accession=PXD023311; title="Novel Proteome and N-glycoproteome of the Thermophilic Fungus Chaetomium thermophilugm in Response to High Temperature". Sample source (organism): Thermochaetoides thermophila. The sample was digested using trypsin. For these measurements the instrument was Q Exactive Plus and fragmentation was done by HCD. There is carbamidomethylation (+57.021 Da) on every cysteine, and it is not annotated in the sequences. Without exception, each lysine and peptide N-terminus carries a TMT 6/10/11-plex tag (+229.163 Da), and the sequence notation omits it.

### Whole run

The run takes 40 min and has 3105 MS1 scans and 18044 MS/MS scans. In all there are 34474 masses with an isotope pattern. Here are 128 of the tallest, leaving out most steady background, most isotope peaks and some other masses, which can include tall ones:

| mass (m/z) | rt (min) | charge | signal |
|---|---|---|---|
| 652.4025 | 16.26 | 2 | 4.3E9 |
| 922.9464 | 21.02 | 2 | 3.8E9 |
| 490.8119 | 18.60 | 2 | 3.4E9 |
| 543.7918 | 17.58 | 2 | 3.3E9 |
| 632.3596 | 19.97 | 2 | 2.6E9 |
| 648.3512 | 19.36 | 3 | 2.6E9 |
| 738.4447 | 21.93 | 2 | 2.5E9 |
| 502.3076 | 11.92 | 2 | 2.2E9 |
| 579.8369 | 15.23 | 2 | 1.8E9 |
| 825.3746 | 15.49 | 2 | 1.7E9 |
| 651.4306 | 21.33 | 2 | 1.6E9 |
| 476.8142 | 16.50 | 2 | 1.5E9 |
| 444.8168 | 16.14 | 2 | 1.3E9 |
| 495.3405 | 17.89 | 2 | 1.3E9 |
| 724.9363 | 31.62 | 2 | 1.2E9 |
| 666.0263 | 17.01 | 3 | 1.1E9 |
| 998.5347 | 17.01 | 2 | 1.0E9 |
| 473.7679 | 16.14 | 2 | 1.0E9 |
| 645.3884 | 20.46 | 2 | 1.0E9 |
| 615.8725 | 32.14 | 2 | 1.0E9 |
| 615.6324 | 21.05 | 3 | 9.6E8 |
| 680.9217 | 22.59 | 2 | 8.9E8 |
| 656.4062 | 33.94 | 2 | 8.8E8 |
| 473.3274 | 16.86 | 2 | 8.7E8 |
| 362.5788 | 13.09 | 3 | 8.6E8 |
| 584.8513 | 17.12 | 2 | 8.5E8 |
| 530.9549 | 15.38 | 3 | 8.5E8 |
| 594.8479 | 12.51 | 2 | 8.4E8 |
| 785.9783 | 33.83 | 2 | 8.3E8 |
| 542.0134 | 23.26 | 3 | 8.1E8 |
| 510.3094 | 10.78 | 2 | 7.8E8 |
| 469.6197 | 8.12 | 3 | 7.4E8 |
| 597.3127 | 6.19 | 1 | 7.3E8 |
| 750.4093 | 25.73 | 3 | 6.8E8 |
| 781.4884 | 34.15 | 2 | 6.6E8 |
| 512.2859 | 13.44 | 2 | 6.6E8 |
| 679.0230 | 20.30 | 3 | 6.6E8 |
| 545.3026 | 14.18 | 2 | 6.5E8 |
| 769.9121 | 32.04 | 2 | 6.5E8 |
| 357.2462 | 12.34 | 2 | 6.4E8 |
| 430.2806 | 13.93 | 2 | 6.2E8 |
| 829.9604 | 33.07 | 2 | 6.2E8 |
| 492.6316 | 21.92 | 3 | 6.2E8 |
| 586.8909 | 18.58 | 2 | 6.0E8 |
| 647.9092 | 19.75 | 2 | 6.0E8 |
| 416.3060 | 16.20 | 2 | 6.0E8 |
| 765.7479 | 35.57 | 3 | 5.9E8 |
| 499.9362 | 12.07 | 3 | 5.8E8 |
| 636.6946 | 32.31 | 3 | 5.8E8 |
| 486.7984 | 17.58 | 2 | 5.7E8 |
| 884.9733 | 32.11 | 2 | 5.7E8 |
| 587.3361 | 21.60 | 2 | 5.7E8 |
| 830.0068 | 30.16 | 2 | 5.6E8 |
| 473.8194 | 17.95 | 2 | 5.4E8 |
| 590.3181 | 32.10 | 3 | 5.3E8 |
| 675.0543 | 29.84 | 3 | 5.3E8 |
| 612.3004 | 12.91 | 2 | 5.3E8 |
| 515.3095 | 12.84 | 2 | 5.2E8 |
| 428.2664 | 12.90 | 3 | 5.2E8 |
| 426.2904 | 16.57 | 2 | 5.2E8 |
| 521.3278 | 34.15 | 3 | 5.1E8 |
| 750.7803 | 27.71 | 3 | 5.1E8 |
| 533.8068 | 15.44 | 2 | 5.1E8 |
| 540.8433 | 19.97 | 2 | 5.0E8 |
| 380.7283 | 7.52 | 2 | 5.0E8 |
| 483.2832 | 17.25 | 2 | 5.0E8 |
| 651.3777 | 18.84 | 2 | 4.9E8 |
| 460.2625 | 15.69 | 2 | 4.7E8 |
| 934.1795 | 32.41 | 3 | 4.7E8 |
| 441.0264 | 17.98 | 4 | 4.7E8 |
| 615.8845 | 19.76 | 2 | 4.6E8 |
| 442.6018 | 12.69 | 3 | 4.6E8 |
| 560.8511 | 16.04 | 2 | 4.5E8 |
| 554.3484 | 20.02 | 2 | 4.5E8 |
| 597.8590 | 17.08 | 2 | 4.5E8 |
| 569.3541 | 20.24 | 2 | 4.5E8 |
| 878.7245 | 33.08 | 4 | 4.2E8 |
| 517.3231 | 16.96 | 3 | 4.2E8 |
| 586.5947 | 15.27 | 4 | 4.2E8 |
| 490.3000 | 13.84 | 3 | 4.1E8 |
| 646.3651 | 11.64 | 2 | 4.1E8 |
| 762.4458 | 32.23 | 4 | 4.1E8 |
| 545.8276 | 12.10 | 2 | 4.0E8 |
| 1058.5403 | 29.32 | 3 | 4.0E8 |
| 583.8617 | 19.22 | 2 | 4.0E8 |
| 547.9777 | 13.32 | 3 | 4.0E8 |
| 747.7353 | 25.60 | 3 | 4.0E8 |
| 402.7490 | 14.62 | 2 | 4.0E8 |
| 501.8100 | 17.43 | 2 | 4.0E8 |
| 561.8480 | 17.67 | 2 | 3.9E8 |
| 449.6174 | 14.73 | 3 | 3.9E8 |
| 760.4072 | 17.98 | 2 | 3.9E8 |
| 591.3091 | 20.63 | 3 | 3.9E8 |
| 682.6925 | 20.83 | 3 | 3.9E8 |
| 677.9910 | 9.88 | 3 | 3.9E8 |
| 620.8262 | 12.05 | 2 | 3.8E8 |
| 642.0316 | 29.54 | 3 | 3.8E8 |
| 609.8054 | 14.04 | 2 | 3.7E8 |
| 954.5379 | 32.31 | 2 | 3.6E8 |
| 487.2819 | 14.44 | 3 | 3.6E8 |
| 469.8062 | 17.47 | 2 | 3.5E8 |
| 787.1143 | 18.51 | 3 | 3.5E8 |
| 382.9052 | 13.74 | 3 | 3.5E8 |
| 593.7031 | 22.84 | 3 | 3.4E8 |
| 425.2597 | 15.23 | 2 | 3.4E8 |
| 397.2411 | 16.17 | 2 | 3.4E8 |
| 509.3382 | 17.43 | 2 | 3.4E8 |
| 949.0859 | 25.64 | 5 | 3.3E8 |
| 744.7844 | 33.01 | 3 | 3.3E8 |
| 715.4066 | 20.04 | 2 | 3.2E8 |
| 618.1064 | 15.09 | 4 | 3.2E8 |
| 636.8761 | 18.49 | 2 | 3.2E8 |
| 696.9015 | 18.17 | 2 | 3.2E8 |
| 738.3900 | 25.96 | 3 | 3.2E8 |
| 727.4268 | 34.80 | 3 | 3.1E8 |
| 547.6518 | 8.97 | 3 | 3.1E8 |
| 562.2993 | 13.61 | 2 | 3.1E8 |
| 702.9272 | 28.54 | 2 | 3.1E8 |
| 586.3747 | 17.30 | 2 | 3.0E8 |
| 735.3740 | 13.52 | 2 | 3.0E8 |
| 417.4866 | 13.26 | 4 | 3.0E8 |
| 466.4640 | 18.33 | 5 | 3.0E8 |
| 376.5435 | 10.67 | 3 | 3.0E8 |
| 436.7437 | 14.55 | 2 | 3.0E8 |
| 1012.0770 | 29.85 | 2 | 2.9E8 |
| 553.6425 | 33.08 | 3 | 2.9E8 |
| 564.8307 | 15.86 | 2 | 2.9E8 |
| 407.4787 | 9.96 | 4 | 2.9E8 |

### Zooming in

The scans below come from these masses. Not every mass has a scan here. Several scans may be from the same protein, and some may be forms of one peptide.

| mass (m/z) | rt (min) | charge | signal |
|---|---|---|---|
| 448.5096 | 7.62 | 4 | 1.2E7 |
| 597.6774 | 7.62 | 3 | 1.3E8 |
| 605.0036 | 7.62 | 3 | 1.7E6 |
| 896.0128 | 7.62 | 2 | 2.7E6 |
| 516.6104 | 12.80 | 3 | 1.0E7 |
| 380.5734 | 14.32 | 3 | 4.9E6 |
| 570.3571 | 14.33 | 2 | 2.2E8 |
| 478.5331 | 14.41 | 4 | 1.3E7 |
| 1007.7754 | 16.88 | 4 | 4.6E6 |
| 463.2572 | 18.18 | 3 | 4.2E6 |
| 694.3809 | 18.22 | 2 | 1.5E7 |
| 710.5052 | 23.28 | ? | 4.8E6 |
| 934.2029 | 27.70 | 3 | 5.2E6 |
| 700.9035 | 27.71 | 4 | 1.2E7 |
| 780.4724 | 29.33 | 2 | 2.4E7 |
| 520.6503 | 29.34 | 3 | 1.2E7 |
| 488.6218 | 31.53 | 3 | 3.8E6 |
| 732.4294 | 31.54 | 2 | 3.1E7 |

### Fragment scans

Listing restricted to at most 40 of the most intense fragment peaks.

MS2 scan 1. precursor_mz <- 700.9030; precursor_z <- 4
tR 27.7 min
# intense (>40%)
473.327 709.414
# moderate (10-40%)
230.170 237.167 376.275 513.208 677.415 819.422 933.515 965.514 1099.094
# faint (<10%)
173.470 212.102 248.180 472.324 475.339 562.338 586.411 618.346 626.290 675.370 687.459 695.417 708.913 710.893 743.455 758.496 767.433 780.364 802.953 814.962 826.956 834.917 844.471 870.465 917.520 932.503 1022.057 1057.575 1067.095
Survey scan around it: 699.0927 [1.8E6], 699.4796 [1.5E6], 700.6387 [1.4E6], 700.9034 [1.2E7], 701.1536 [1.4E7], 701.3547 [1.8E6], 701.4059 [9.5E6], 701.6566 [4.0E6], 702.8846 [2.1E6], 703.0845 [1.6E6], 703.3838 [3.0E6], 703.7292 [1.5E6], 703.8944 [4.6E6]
Best match: M[Oxidation]AGLGSGLQKPNWDLATLPK
Certainty: secure, 99%
Protein: ATP-dependent RNA helicase DBP2 (DBP2, G0SFM2, Chaetomium thermophilum)
Assigned peaks: 473.33: y2, 709.41: b10^2+, 965.51: b14^2+, 376.28: y1, 230.17: cleaved tag, 513.21: internal PNWD, 819.42: b7, 237.17: y2^2+, 1099.09: b17-H2O^2+, 687.46: y4, 586.41: y3, 814.96: b12^2+, 758.50: y5, 675.37: b5, 1022.06: b15^2+, 1057.58: b16^2+, 212.10: internal PN, 932.50: b8, 618.35: b4, 626.29: internal PNWDL

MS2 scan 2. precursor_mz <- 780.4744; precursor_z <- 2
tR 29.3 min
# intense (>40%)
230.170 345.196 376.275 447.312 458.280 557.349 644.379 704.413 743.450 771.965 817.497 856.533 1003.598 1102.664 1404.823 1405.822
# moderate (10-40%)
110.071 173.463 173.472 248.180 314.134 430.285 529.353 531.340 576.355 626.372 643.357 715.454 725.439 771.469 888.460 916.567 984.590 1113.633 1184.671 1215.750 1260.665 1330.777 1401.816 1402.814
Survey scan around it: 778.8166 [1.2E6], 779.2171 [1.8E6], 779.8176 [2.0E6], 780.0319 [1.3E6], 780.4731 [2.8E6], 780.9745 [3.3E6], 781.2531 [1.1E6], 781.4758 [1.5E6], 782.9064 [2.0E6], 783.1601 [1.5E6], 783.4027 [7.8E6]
Best match: DLVSVLQEAK
Certainty: secure, 99%
Protein: ATP-dependent RNA helicase DBP2 (DBP2, G0SFM2, Chaetomium thermophilum)
Assigned peaks: 1003.60: y7, 557.35: b3, 817.50: y5, 230.17: cleaved tag, 458.28: b2, 644.38: b4, 743.45: b5, 345.20: b1, 447.31: y2, 376.28: y1, 704.41: y4, 856.53: b6, 771.97: prec-NH3^2+, 1102.66: y8, 1113.63: b8, 576.36: y3, 984.59: b7, 771.47: prec-H2O^2+, 725.44: b5-H2O, 916.57: y6, 1215.75: y9, 430.29: a2, 1184.67: b9, 529.35: a3, 715.45: a5, 626.37: b4-H2O

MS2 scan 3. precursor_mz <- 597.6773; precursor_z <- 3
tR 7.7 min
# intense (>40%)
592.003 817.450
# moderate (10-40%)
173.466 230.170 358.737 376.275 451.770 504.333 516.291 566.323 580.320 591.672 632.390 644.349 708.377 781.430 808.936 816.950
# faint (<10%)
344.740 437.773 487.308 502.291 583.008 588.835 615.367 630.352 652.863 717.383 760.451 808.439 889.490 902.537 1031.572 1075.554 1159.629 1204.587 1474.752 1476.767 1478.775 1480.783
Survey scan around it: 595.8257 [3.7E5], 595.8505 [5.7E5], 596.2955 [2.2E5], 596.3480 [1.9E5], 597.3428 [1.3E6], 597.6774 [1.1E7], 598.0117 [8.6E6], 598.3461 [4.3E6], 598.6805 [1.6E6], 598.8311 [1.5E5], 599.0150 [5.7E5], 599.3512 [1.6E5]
Best match: KEGEEQQQK
Certainty: secure, 99%
Protein: Uncharacterized protein (CTHT_0029880, G0S8H3, Chaetomium thermophilum)
Assigned peaks: 592.00: prec-NH3^3+, 591.67: prec-H2O^3+, 580.32: b6^2+, 516.29: b5^2+, 644.35: b7^2+, 504.33: y2, 376.28: y1, 632.39: y3, 230.17: cleaved tag, 451.77: b4^2+, 708.38: b8^2+, 358.74: b2^2+, 760.45: y4, 889.49: y5, 1031.57: b5, 1075.55: y7, 1204.59: y8, 487.31: y2-NH3, 902.54: b4, 615.37: y3-NH3, 1159.63: b6

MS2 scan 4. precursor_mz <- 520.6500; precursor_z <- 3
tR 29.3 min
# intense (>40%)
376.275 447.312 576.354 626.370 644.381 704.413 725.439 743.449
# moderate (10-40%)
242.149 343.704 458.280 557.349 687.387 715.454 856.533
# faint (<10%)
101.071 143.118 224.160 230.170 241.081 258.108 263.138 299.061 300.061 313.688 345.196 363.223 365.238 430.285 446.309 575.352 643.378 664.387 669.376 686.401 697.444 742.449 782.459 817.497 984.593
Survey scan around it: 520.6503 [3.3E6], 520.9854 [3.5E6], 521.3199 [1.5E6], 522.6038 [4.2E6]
The same neutral mass as scan 2, in a different charge state and at about the same time. The peaks in common include scan 2's b5, b6, b7, y1, y2, y3, y4 and y5.
Best match: DLVSVLQEAK
Certainty: secure, 99%
Protein: ATP-dependent RNA helicase DBP2 (DBP2, G0SFM2, Chaetomium thermophilum)
Assigned peaks: 743.45: b5, 644.38: b4, 576.35: y3, 447.31: y2, 626.37: b4-H2O, 704.41: y4, 376.28: y1, 725.44: b5-H2O, 687.39: y4-NH3, 856.53: b6, 557.35: b3, 343.70: y4-H2O^2+, 715.45: a5, 458.28: b2, 242.15: internal LQ, 230.17: cleaved tag, 817.50: y5, 258.11: internal QE, 686.40: y4-H2O, 345.20: b1, 224.16: y2^2+, 984.59: b7, 430.29: a2, 101.07: imm Q

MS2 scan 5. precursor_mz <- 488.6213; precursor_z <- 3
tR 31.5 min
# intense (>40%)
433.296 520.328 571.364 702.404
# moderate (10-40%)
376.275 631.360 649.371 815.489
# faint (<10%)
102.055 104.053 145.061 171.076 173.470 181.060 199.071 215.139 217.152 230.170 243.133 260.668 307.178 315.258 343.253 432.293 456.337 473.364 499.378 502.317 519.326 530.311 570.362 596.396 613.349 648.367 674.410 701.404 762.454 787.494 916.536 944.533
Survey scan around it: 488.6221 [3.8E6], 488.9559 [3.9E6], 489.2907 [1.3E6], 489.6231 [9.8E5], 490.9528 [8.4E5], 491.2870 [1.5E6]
Best match: LIDMLESGK
Certainty: secure, 99%
Protein: ATP-dependent RNA helicase DBP2 (DBP2, G0SFM2, Chaetomium thermophilum)
Assigned peaks: 571.36: b3, 702.40: b4, 520.33: y3, 433.30: y2, 649.37: y4, 815.49: b5, 631.36: y4-H2O, 376.28: y1, 230.17: cleaved tag, 104.05: imm M, 343.25: b1, 674.41: a4, 102.06: imm E, 456.34: b2, 787.49: a5, 944.53: b6, 260.67: y3^2+, 217.15: y2^2+, 243.13: internal LE, 315.26: a1, 762.45: y5, 502.32: y3-H2O, 215.14: internal LE-CO, 145.06: internal SG, 916.54: a6

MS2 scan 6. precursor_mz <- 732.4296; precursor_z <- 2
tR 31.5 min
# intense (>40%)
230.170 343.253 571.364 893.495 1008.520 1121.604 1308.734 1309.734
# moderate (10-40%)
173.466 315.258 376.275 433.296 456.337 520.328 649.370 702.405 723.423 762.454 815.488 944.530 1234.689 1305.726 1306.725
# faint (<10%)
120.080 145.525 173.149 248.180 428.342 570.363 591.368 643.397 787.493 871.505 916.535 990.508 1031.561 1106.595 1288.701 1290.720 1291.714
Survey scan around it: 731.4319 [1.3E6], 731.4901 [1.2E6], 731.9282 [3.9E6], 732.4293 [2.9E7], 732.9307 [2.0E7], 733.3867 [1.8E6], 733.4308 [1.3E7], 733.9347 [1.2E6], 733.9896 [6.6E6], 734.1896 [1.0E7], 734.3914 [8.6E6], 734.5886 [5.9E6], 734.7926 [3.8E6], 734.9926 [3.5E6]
The same neutral mass as scan 5, in a different charge state and at about the same time. The peaks in common include that scan's b4, b5, b6, y1, y2, y3, y4 and y5.
Best match: LIDMLESGK
Certainty: secure, 99%
Protein: ATP-dependent RNA helicase DBP2 (DBP2, G0SFM2, Chaetomium thermophilum)
Assigned peaks: 571.36: b3, 230.17: cleaved tag, 893.50: y6, 343.25: b1, 1008.52: y7, 1121.60: y8, 520.33: y3, 944.53: b6, 649.37: y4, 762.45: y5, 456.34: b2, 702.41: b4, 815.49: b5, 315.26: a1, 723.42: prec-H2O^2+, 433.30: y2, 376.28: y1, 1031.56: b7, 428.34: a2, 990.51: y7-H2O, 916.54: a6, 787.49: a5

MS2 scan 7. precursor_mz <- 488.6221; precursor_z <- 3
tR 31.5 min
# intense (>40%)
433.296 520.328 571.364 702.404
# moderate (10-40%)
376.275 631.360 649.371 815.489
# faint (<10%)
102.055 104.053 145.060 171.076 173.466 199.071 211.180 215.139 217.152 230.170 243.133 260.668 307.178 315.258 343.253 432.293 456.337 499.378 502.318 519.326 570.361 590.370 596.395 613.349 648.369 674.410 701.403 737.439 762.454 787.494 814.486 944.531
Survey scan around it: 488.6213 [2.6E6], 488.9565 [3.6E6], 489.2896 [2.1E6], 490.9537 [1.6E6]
The same neutral mass as scan 6, in a different charge state and at about the same time. Shared peaks include that scan's b4, b5, b6, y1, y2, y3, y4 and y5.
Best match: LIDMLESGK
Certainty: secure, 99%
Protein: ATP-dependent RNA helicase DBP2 (DBP2, G0SFM2, Chaetomium thermophilum)
Assigned peaks: 571.36: b3, 702.40: b4, 520.33: y3, 433.30: y2, 649.37: y4, 815.49: b5, 631.36: y4-H2O, 376.28: y1, 230.17: cleaved tag, 104.05: imm M, 674.41: a4, 343.25: b1, 102.06: imm E, 456.34: b2, 944.53: b6, 787.49: a5, 260.67: y3^2+, 243.13: internal LE, 217.15: y2^2+, 502.32: y3-H2O, 315.26: a1, 762.45: y5, 215.14: internal LE-CO, 145.06: internal SG

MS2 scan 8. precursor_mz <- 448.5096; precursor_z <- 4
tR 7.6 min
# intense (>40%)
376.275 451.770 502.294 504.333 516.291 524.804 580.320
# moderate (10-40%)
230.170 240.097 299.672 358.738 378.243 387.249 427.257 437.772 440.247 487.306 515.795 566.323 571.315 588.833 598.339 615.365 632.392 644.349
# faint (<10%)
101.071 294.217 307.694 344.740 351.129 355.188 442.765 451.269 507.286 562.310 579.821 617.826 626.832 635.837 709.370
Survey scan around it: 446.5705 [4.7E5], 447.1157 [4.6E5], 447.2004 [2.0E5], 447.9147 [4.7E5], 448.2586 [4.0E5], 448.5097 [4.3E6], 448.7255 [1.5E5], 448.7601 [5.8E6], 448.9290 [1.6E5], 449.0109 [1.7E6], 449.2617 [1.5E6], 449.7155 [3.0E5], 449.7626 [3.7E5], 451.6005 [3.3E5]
Same neutral mass as scan 3, in a different charge state and at about the same time. Shared peaks include scan 3's b2^2+, b4^2+, b5^2+, b6^2+, b7^2+, y1, y2 and y3.
Best match: KEGEEQQQK
Certainty: secure, 99%
Protein: Uncharacterized protein (CTHT_0029880, G0S8H3, Chaetomium thermophilum)
Assigned peaks: 376.28: y1, 516.29: b5^2+, 451.77: b4^2+, 580.32: b6^2+, 504.33: y2, 487.31: y2-NH3, 387.25: b3^2+, 230.17: cleaved tag, 615.37: y3-NH3, 358.74: b2^2+, 378.24: b3-H2O^2+, 632.39: y3, 571.32: b6-H2O^2+, 644.35: b7^2+, 442.77: b4-H2O^2+, 294.22: b1^2+, 507.29: b5-H2O^2+, 635.84: b7-NH3^2+, 101.07: imm Q

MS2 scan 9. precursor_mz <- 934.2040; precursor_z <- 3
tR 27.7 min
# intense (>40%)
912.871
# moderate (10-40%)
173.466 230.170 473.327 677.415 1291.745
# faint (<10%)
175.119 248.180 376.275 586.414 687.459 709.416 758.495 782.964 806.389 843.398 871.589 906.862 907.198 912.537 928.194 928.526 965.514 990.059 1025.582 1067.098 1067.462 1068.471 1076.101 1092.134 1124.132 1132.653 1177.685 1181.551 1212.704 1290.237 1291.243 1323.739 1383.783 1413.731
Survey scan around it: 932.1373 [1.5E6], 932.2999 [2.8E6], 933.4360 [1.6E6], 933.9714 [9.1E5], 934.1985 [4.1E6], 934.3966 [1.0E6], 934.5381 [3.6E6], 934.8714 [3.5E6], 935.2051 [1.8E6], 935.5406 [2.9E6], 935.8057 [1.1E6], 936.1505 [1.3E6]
The same neutral mass as scan 1, in a different charge state and at about the same time. The peaks in common include that scan's b10^2+, b14^2+, y1, y2, y3, y4 and y5.
Best match: M[Oxidation]AGLGSGLQKPNWDLATLPK
Certainty: probable, 90%
Protein: ATP-dependent RNA helicase DBP2 (DBP2, G0SFM2, Chaetomium thermophilum)
Assigned peaks: 912.87: prec-CH4SO^3+, 473.33: y2, 230.17: cleaved tag, 871.59: y6, 709.42: b10^2+, 965.51: b14^2+, 687.46: y4, 928.53: prec-NH3^3+, 758.50: y5, 1383.78: y10, 586.41: y3, 376.28: y1, 1212.70: y19^2+, 1092.13: y16^2+, 928.19: prec-H2O^3+

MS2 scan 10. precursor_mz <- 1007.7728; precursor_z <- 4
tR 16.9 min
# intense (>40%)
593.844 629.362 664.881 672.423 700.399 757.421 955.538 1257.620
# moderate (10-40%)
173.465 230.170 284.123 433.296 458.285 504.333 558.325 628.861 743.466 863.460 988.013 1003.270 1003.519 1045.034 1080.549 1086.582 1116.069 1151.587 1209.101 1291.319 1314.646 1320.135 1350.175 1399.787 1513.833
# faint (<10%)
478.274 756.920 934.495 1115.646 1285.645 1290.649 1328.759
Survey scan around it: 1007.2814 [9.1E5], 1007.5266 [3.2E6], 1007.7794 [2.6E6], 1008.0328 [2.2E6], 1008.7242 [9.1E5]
Best match: AKQEAEAAAANPDAAANGTKDEEMPDAPAAGK with an M+1 precursor
Certainty: secure, 99%
Protein: Uncharacterized protein (CTHT_0029880, G0S8H3, Chaetomium thermophilum)
Assigned peaks: 664.88: b9^2+, 757.42: b11^2+, 629.36: b8^2+, 700.40: b10^2+, 1257.62: y21^2+, 672.42: y5, 955.54: y8, 593.84: b7^2+, 558.33: b6^2+, 743.47: y6, 1003.52: prec-NH3^4+ iso1, 1003.27: prec-NH3^4+, 1151.59: y19^2+, 1045.03: y16^2+, 863.46: b13^2+, 433.30: y2, 1314.65: y22^2+, 1080.55: y17^2+, 1513.83: b11, 1116.07: y18^2+, 504.33: y3, 988.01: y15^2+, 230.17: cleaved tag, 284.12: internal PDA, 458.29: b4^2+, 1399.79: b10, 1209.10: y20^2+, 1350.18: y23^2+, 1086.58: y9, 1328.76: b9, 934.50: b15^2+, 478.27: y8^2+, 1115.65: b6

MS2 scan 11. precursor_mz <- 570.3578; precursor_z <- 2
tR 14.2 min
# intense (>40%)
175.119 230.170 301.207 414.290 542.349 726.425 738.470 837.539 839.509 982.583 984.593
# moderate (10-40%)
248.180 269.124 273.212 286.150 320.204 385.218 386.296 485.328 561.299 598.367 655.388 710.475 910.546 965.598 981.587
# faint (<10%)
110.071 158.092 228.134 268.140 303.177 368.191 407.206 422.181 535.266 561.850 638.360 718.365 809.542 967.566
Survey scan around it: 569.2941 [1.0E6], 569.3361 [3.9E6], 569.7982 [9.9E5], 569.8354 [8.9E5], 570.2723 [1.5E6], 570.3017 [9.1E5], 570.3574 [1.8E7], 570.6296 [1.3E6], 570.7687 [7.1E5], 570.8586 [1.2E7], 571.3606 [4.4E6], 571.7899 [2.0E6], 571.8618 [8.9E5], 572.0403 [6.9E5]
Best match: ALAGPVVQR
Certainty: secure, 99%
Protein: Uncharacterized protein (CTHT_0029880, G0S8H3, Chaetomium thermophilum)
Assigned peaks: 738.47: b6, 175.12: y1, 542.35: b4, 230.17: cleaved tag, 839.51: y8, 301.21: b1, 726.43: y7, 837.54: b7, 414.29: b2, 485.33: b3, 655.39: y6, 710.48: a6, 286.15: y2-NH3, 273.21: a1, 965.60: b8, 598.37: y5, 385.22: y3-NH3, 386.30: a2, 158.09: y1-NH3, 228.13: internal VQ, 303.18: y2, 638.36: y6-NH3, 561.85: prec-NH3^2+, 809.54: a7

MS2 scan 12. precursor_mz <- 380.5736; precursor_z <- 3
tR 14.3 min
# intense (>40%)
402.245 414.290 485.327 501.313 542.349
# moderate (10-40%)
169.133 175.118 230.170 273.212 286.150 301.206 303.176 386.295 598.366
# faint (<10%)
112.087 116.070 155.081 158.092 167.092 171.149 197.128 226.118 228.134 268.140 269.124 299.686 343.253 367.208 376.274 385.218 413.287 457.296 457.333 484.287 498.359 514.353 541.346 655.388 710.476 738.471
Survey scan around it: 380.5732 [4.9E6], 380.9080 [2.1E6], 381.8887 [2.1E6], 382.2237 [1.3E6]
Same neutral mass as scan 11, in a different charge state and at about the same time. Recurring here: that scan's b2, b3, b4, b6, y1, y2, y5 and y6.
Best match: ALAGPVVQR
Certainty: secure, 99%
Protein: Uncharacterized protein (CTHT_0029880, G0S8H3, Chaetomium thermophilum)
Assigned peaks: 542.35: b4, 402.25: y3, 414.29: b2, 501.31: y4, 485.33: b3, 301.21: b1, 175.12: y1, 598.37: y5, 169.13: internal PV-CO, 303.18: y2, 286.15: y2-NH3, 230.17: cleaved tag, 386.30: a2, 273.21: a1, 299.69: y5^2+, 457.33: a3, 155.08: internal GP, 655.39: y6, 197.13: internal PV, 228.13: internal VQ, 385.22: y3-NH3, 514.35: a4, 158.09: y1-NH3, 710.48: a6, 738.47: b6, 484.29: y4-NH3, 112.09: imm R-NH3, 226.12: internal AGP

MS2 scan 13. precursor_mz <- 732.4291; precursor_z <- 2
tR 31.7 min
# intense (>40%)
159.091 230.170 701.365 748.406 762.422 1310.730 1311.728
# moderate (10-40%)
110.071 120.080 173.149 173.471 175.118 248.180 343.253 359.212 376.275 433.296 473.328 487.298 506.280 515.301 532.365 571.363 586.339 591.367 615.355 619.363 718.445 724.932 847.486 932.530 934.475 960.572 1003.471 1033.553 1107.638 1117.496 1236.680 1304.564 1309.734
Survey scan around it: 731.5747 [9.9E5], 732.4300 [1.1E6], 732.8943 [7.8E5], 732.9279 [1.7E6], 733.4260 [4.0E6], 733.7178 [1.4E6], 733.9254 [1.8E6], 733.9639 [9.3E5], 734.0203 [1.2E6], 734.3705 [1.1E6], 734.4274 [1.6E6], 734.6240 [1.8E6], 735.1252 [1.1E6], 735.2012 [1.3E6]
Same neutral mass as scan 7, at another charge and at about the same time. Recurring here: scan 7's b1, b3, y1 and y2.
Best match: LIDMLESGK
Certainty: probable, 90%
Protein: ATP-dependent RNA helicase DBP2 (DBP2, G0SFM2, Chaetomium thermophilum)
Assigned peaks: 230.17: cleaved tag, 433.30: y2, 376.28: y1, 571.36: b3, 343.25: b1

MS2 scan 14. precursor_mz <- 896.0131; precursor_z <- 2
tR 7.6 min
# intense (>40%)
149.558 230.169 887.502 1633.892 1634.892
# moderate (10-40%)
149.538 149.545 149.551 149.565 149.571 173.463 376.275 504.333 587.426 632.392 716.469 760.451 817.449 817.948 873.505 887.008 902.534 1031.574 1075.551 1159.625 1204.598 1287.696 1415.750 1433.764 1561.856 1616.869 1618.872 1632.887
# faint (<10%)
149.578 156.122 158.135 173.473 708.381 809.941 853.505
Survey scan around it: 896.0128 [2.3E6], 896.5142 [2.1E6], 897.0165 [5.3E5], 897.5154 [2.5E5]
The same neutral mass as scan 3, in a different charge state and at about the same time. Recurring here: scan 3's b6, b8^2+, y1, y2, y3, y4, y7 and y8.
Best match: KEGEEQQQK
Certainty: secure, 99%
Protein: Uncharacterized protein (CTHT_0029880, G0S8H3, Chaetomium thermophilum)
Assigned peaks: 887.50: prec-NH3^2+, 230.17: cleaved tag, 376.28: y1, 716.47: b2, 587.43: b1, 1204.60: y8, 1075.55: y7, 760.45: y4, 902.53: b4, 1031.57: b5, 887.01: prec-H2O^2+, 1415.75: b8, 504.33: y2, 1287.70: b7, 1159.63: b6, 632.39: y3, 708.38: b8^2+

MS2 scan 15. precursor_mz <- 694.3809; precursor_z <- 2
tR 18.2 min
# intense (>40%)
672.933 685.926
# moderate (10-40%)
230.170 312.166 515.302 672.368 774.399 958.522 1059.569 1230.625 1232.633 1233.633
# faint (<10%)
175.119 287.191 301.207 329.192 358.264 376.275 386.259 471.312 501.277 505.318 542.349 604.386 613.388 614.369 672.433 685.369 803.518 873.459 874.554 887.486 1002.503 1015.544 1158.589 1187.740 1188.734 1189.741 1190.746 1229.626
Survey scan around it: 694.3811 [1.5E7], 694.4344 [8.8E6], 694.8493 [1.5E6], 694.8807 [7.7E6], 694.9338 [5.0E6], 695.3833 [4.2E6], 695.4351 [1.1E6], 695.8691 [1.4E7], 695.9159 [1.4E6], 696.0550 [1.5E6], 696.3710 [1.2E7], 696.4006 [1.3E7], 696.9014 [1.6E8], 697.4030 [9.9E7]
Best match: GVEVCIATPGR
Certainty: secure, 99%
Protein: ATP-dependent RNA helicase DBP2 (DBP2, G0SFM2, Chaetomium thermophilum)
Assigned peaks: 774.40: b5, 230.17: cleaved tag, 312.17: y3-NH3, 958.52: b7, 1059.57: b8, 515.30: b3, 614.37: b4, 685.37: prec-H2O^2+, 329.19: y3, 887.49: b6, 873.46: y8, 1002.50: y9, 175.12: y1, 386.26: b2, 287.19: b1, 358.26: a2, 501.28: y5

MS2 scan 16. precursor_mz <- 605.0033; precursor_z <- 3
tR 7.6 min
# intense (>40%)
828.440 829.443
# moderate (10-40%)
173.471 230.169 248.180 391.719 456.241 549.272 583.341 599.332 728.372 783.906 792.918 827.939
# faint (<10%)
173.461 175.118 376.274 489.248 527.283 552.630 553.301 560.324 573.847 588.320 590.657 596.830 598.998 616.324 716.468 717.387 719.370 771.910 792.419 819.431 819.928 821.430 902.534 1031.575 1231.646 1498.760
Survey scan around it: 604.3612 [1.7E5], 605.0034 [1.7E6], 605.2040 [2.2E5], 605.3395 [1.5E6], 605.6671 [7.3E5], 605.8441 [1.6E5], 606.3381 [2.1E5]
Best match: not identified

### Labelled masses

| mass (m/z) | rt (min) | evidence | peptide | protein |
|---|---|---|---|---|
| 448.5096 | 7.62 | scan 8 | KEGEEQQQK | Uncharacterized protein (G0S8H3) |
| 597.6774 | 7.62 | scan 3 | KEGEEQQQK | Uncharacterized protein (G0S8H3) |
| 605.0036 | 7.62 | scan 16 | unknown | - |
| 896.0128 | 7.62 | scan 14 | KEGEEQQQK | Uncharacterized protein (G0S8H3) |
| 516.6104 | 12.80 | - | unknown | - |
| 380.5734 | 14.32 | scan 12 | ALAGPVVQR | Uncharacterized protein (G0S8H3) |
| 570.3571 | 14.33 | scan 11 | ALAGPVVQR | Uncharacterized protein (G0S8H3) |
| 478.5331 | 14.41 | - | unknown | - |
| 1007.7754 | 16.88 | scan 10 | AKQEAEAAAANPDAAANGTKDEEMPDAPAAGK with an M+1 precursor | Uncharacterized protein (G0S8H3) |
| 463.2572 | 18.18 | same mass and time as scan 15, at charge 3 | GVEVCIATPGR | DBP2 |
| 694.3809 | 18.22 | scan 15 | GVEVCIATPGR | DBP2 |
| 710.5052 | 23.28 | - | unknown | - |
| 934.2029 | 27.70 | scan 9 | M[Oxidation]AGLGSGLQKPNWDLATLPK | DBP2 |
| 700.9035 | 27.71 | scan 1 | M[Oxidation]AGLGSGLQKPNWDLATLPK | DBP2 |
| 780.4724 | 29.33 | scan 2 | DLVSVLQEAK | DBP2 |
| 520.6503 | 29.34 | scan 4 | DLVSVLQEAK | DBP2 |
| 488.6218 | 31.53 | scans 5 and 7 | LIDMLESGK | DBP2 |
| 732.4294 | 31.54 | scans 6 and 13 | LIDMLESGK | DBP2 |

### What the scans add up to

- Scans 1, 2, 4, 5, 6, 7, 9, 13 and 15: 4 peptides of ATP-dependent RNA helicase DBP2 (DBP2, G0SFM2, Chaetomium thermophilum). These scans cover residues 69-88, 252-271 and 492-501 of its 556 residues.
- Scans 3, 8, 10, 11, 12 and 14: 3 peptides of Uncharacterized protein (CTHT_0029880, G0S8H3, Chaetomium thermophilum). These scans cover residues 521-529, 660-668 and 707-738 of its 757 residues.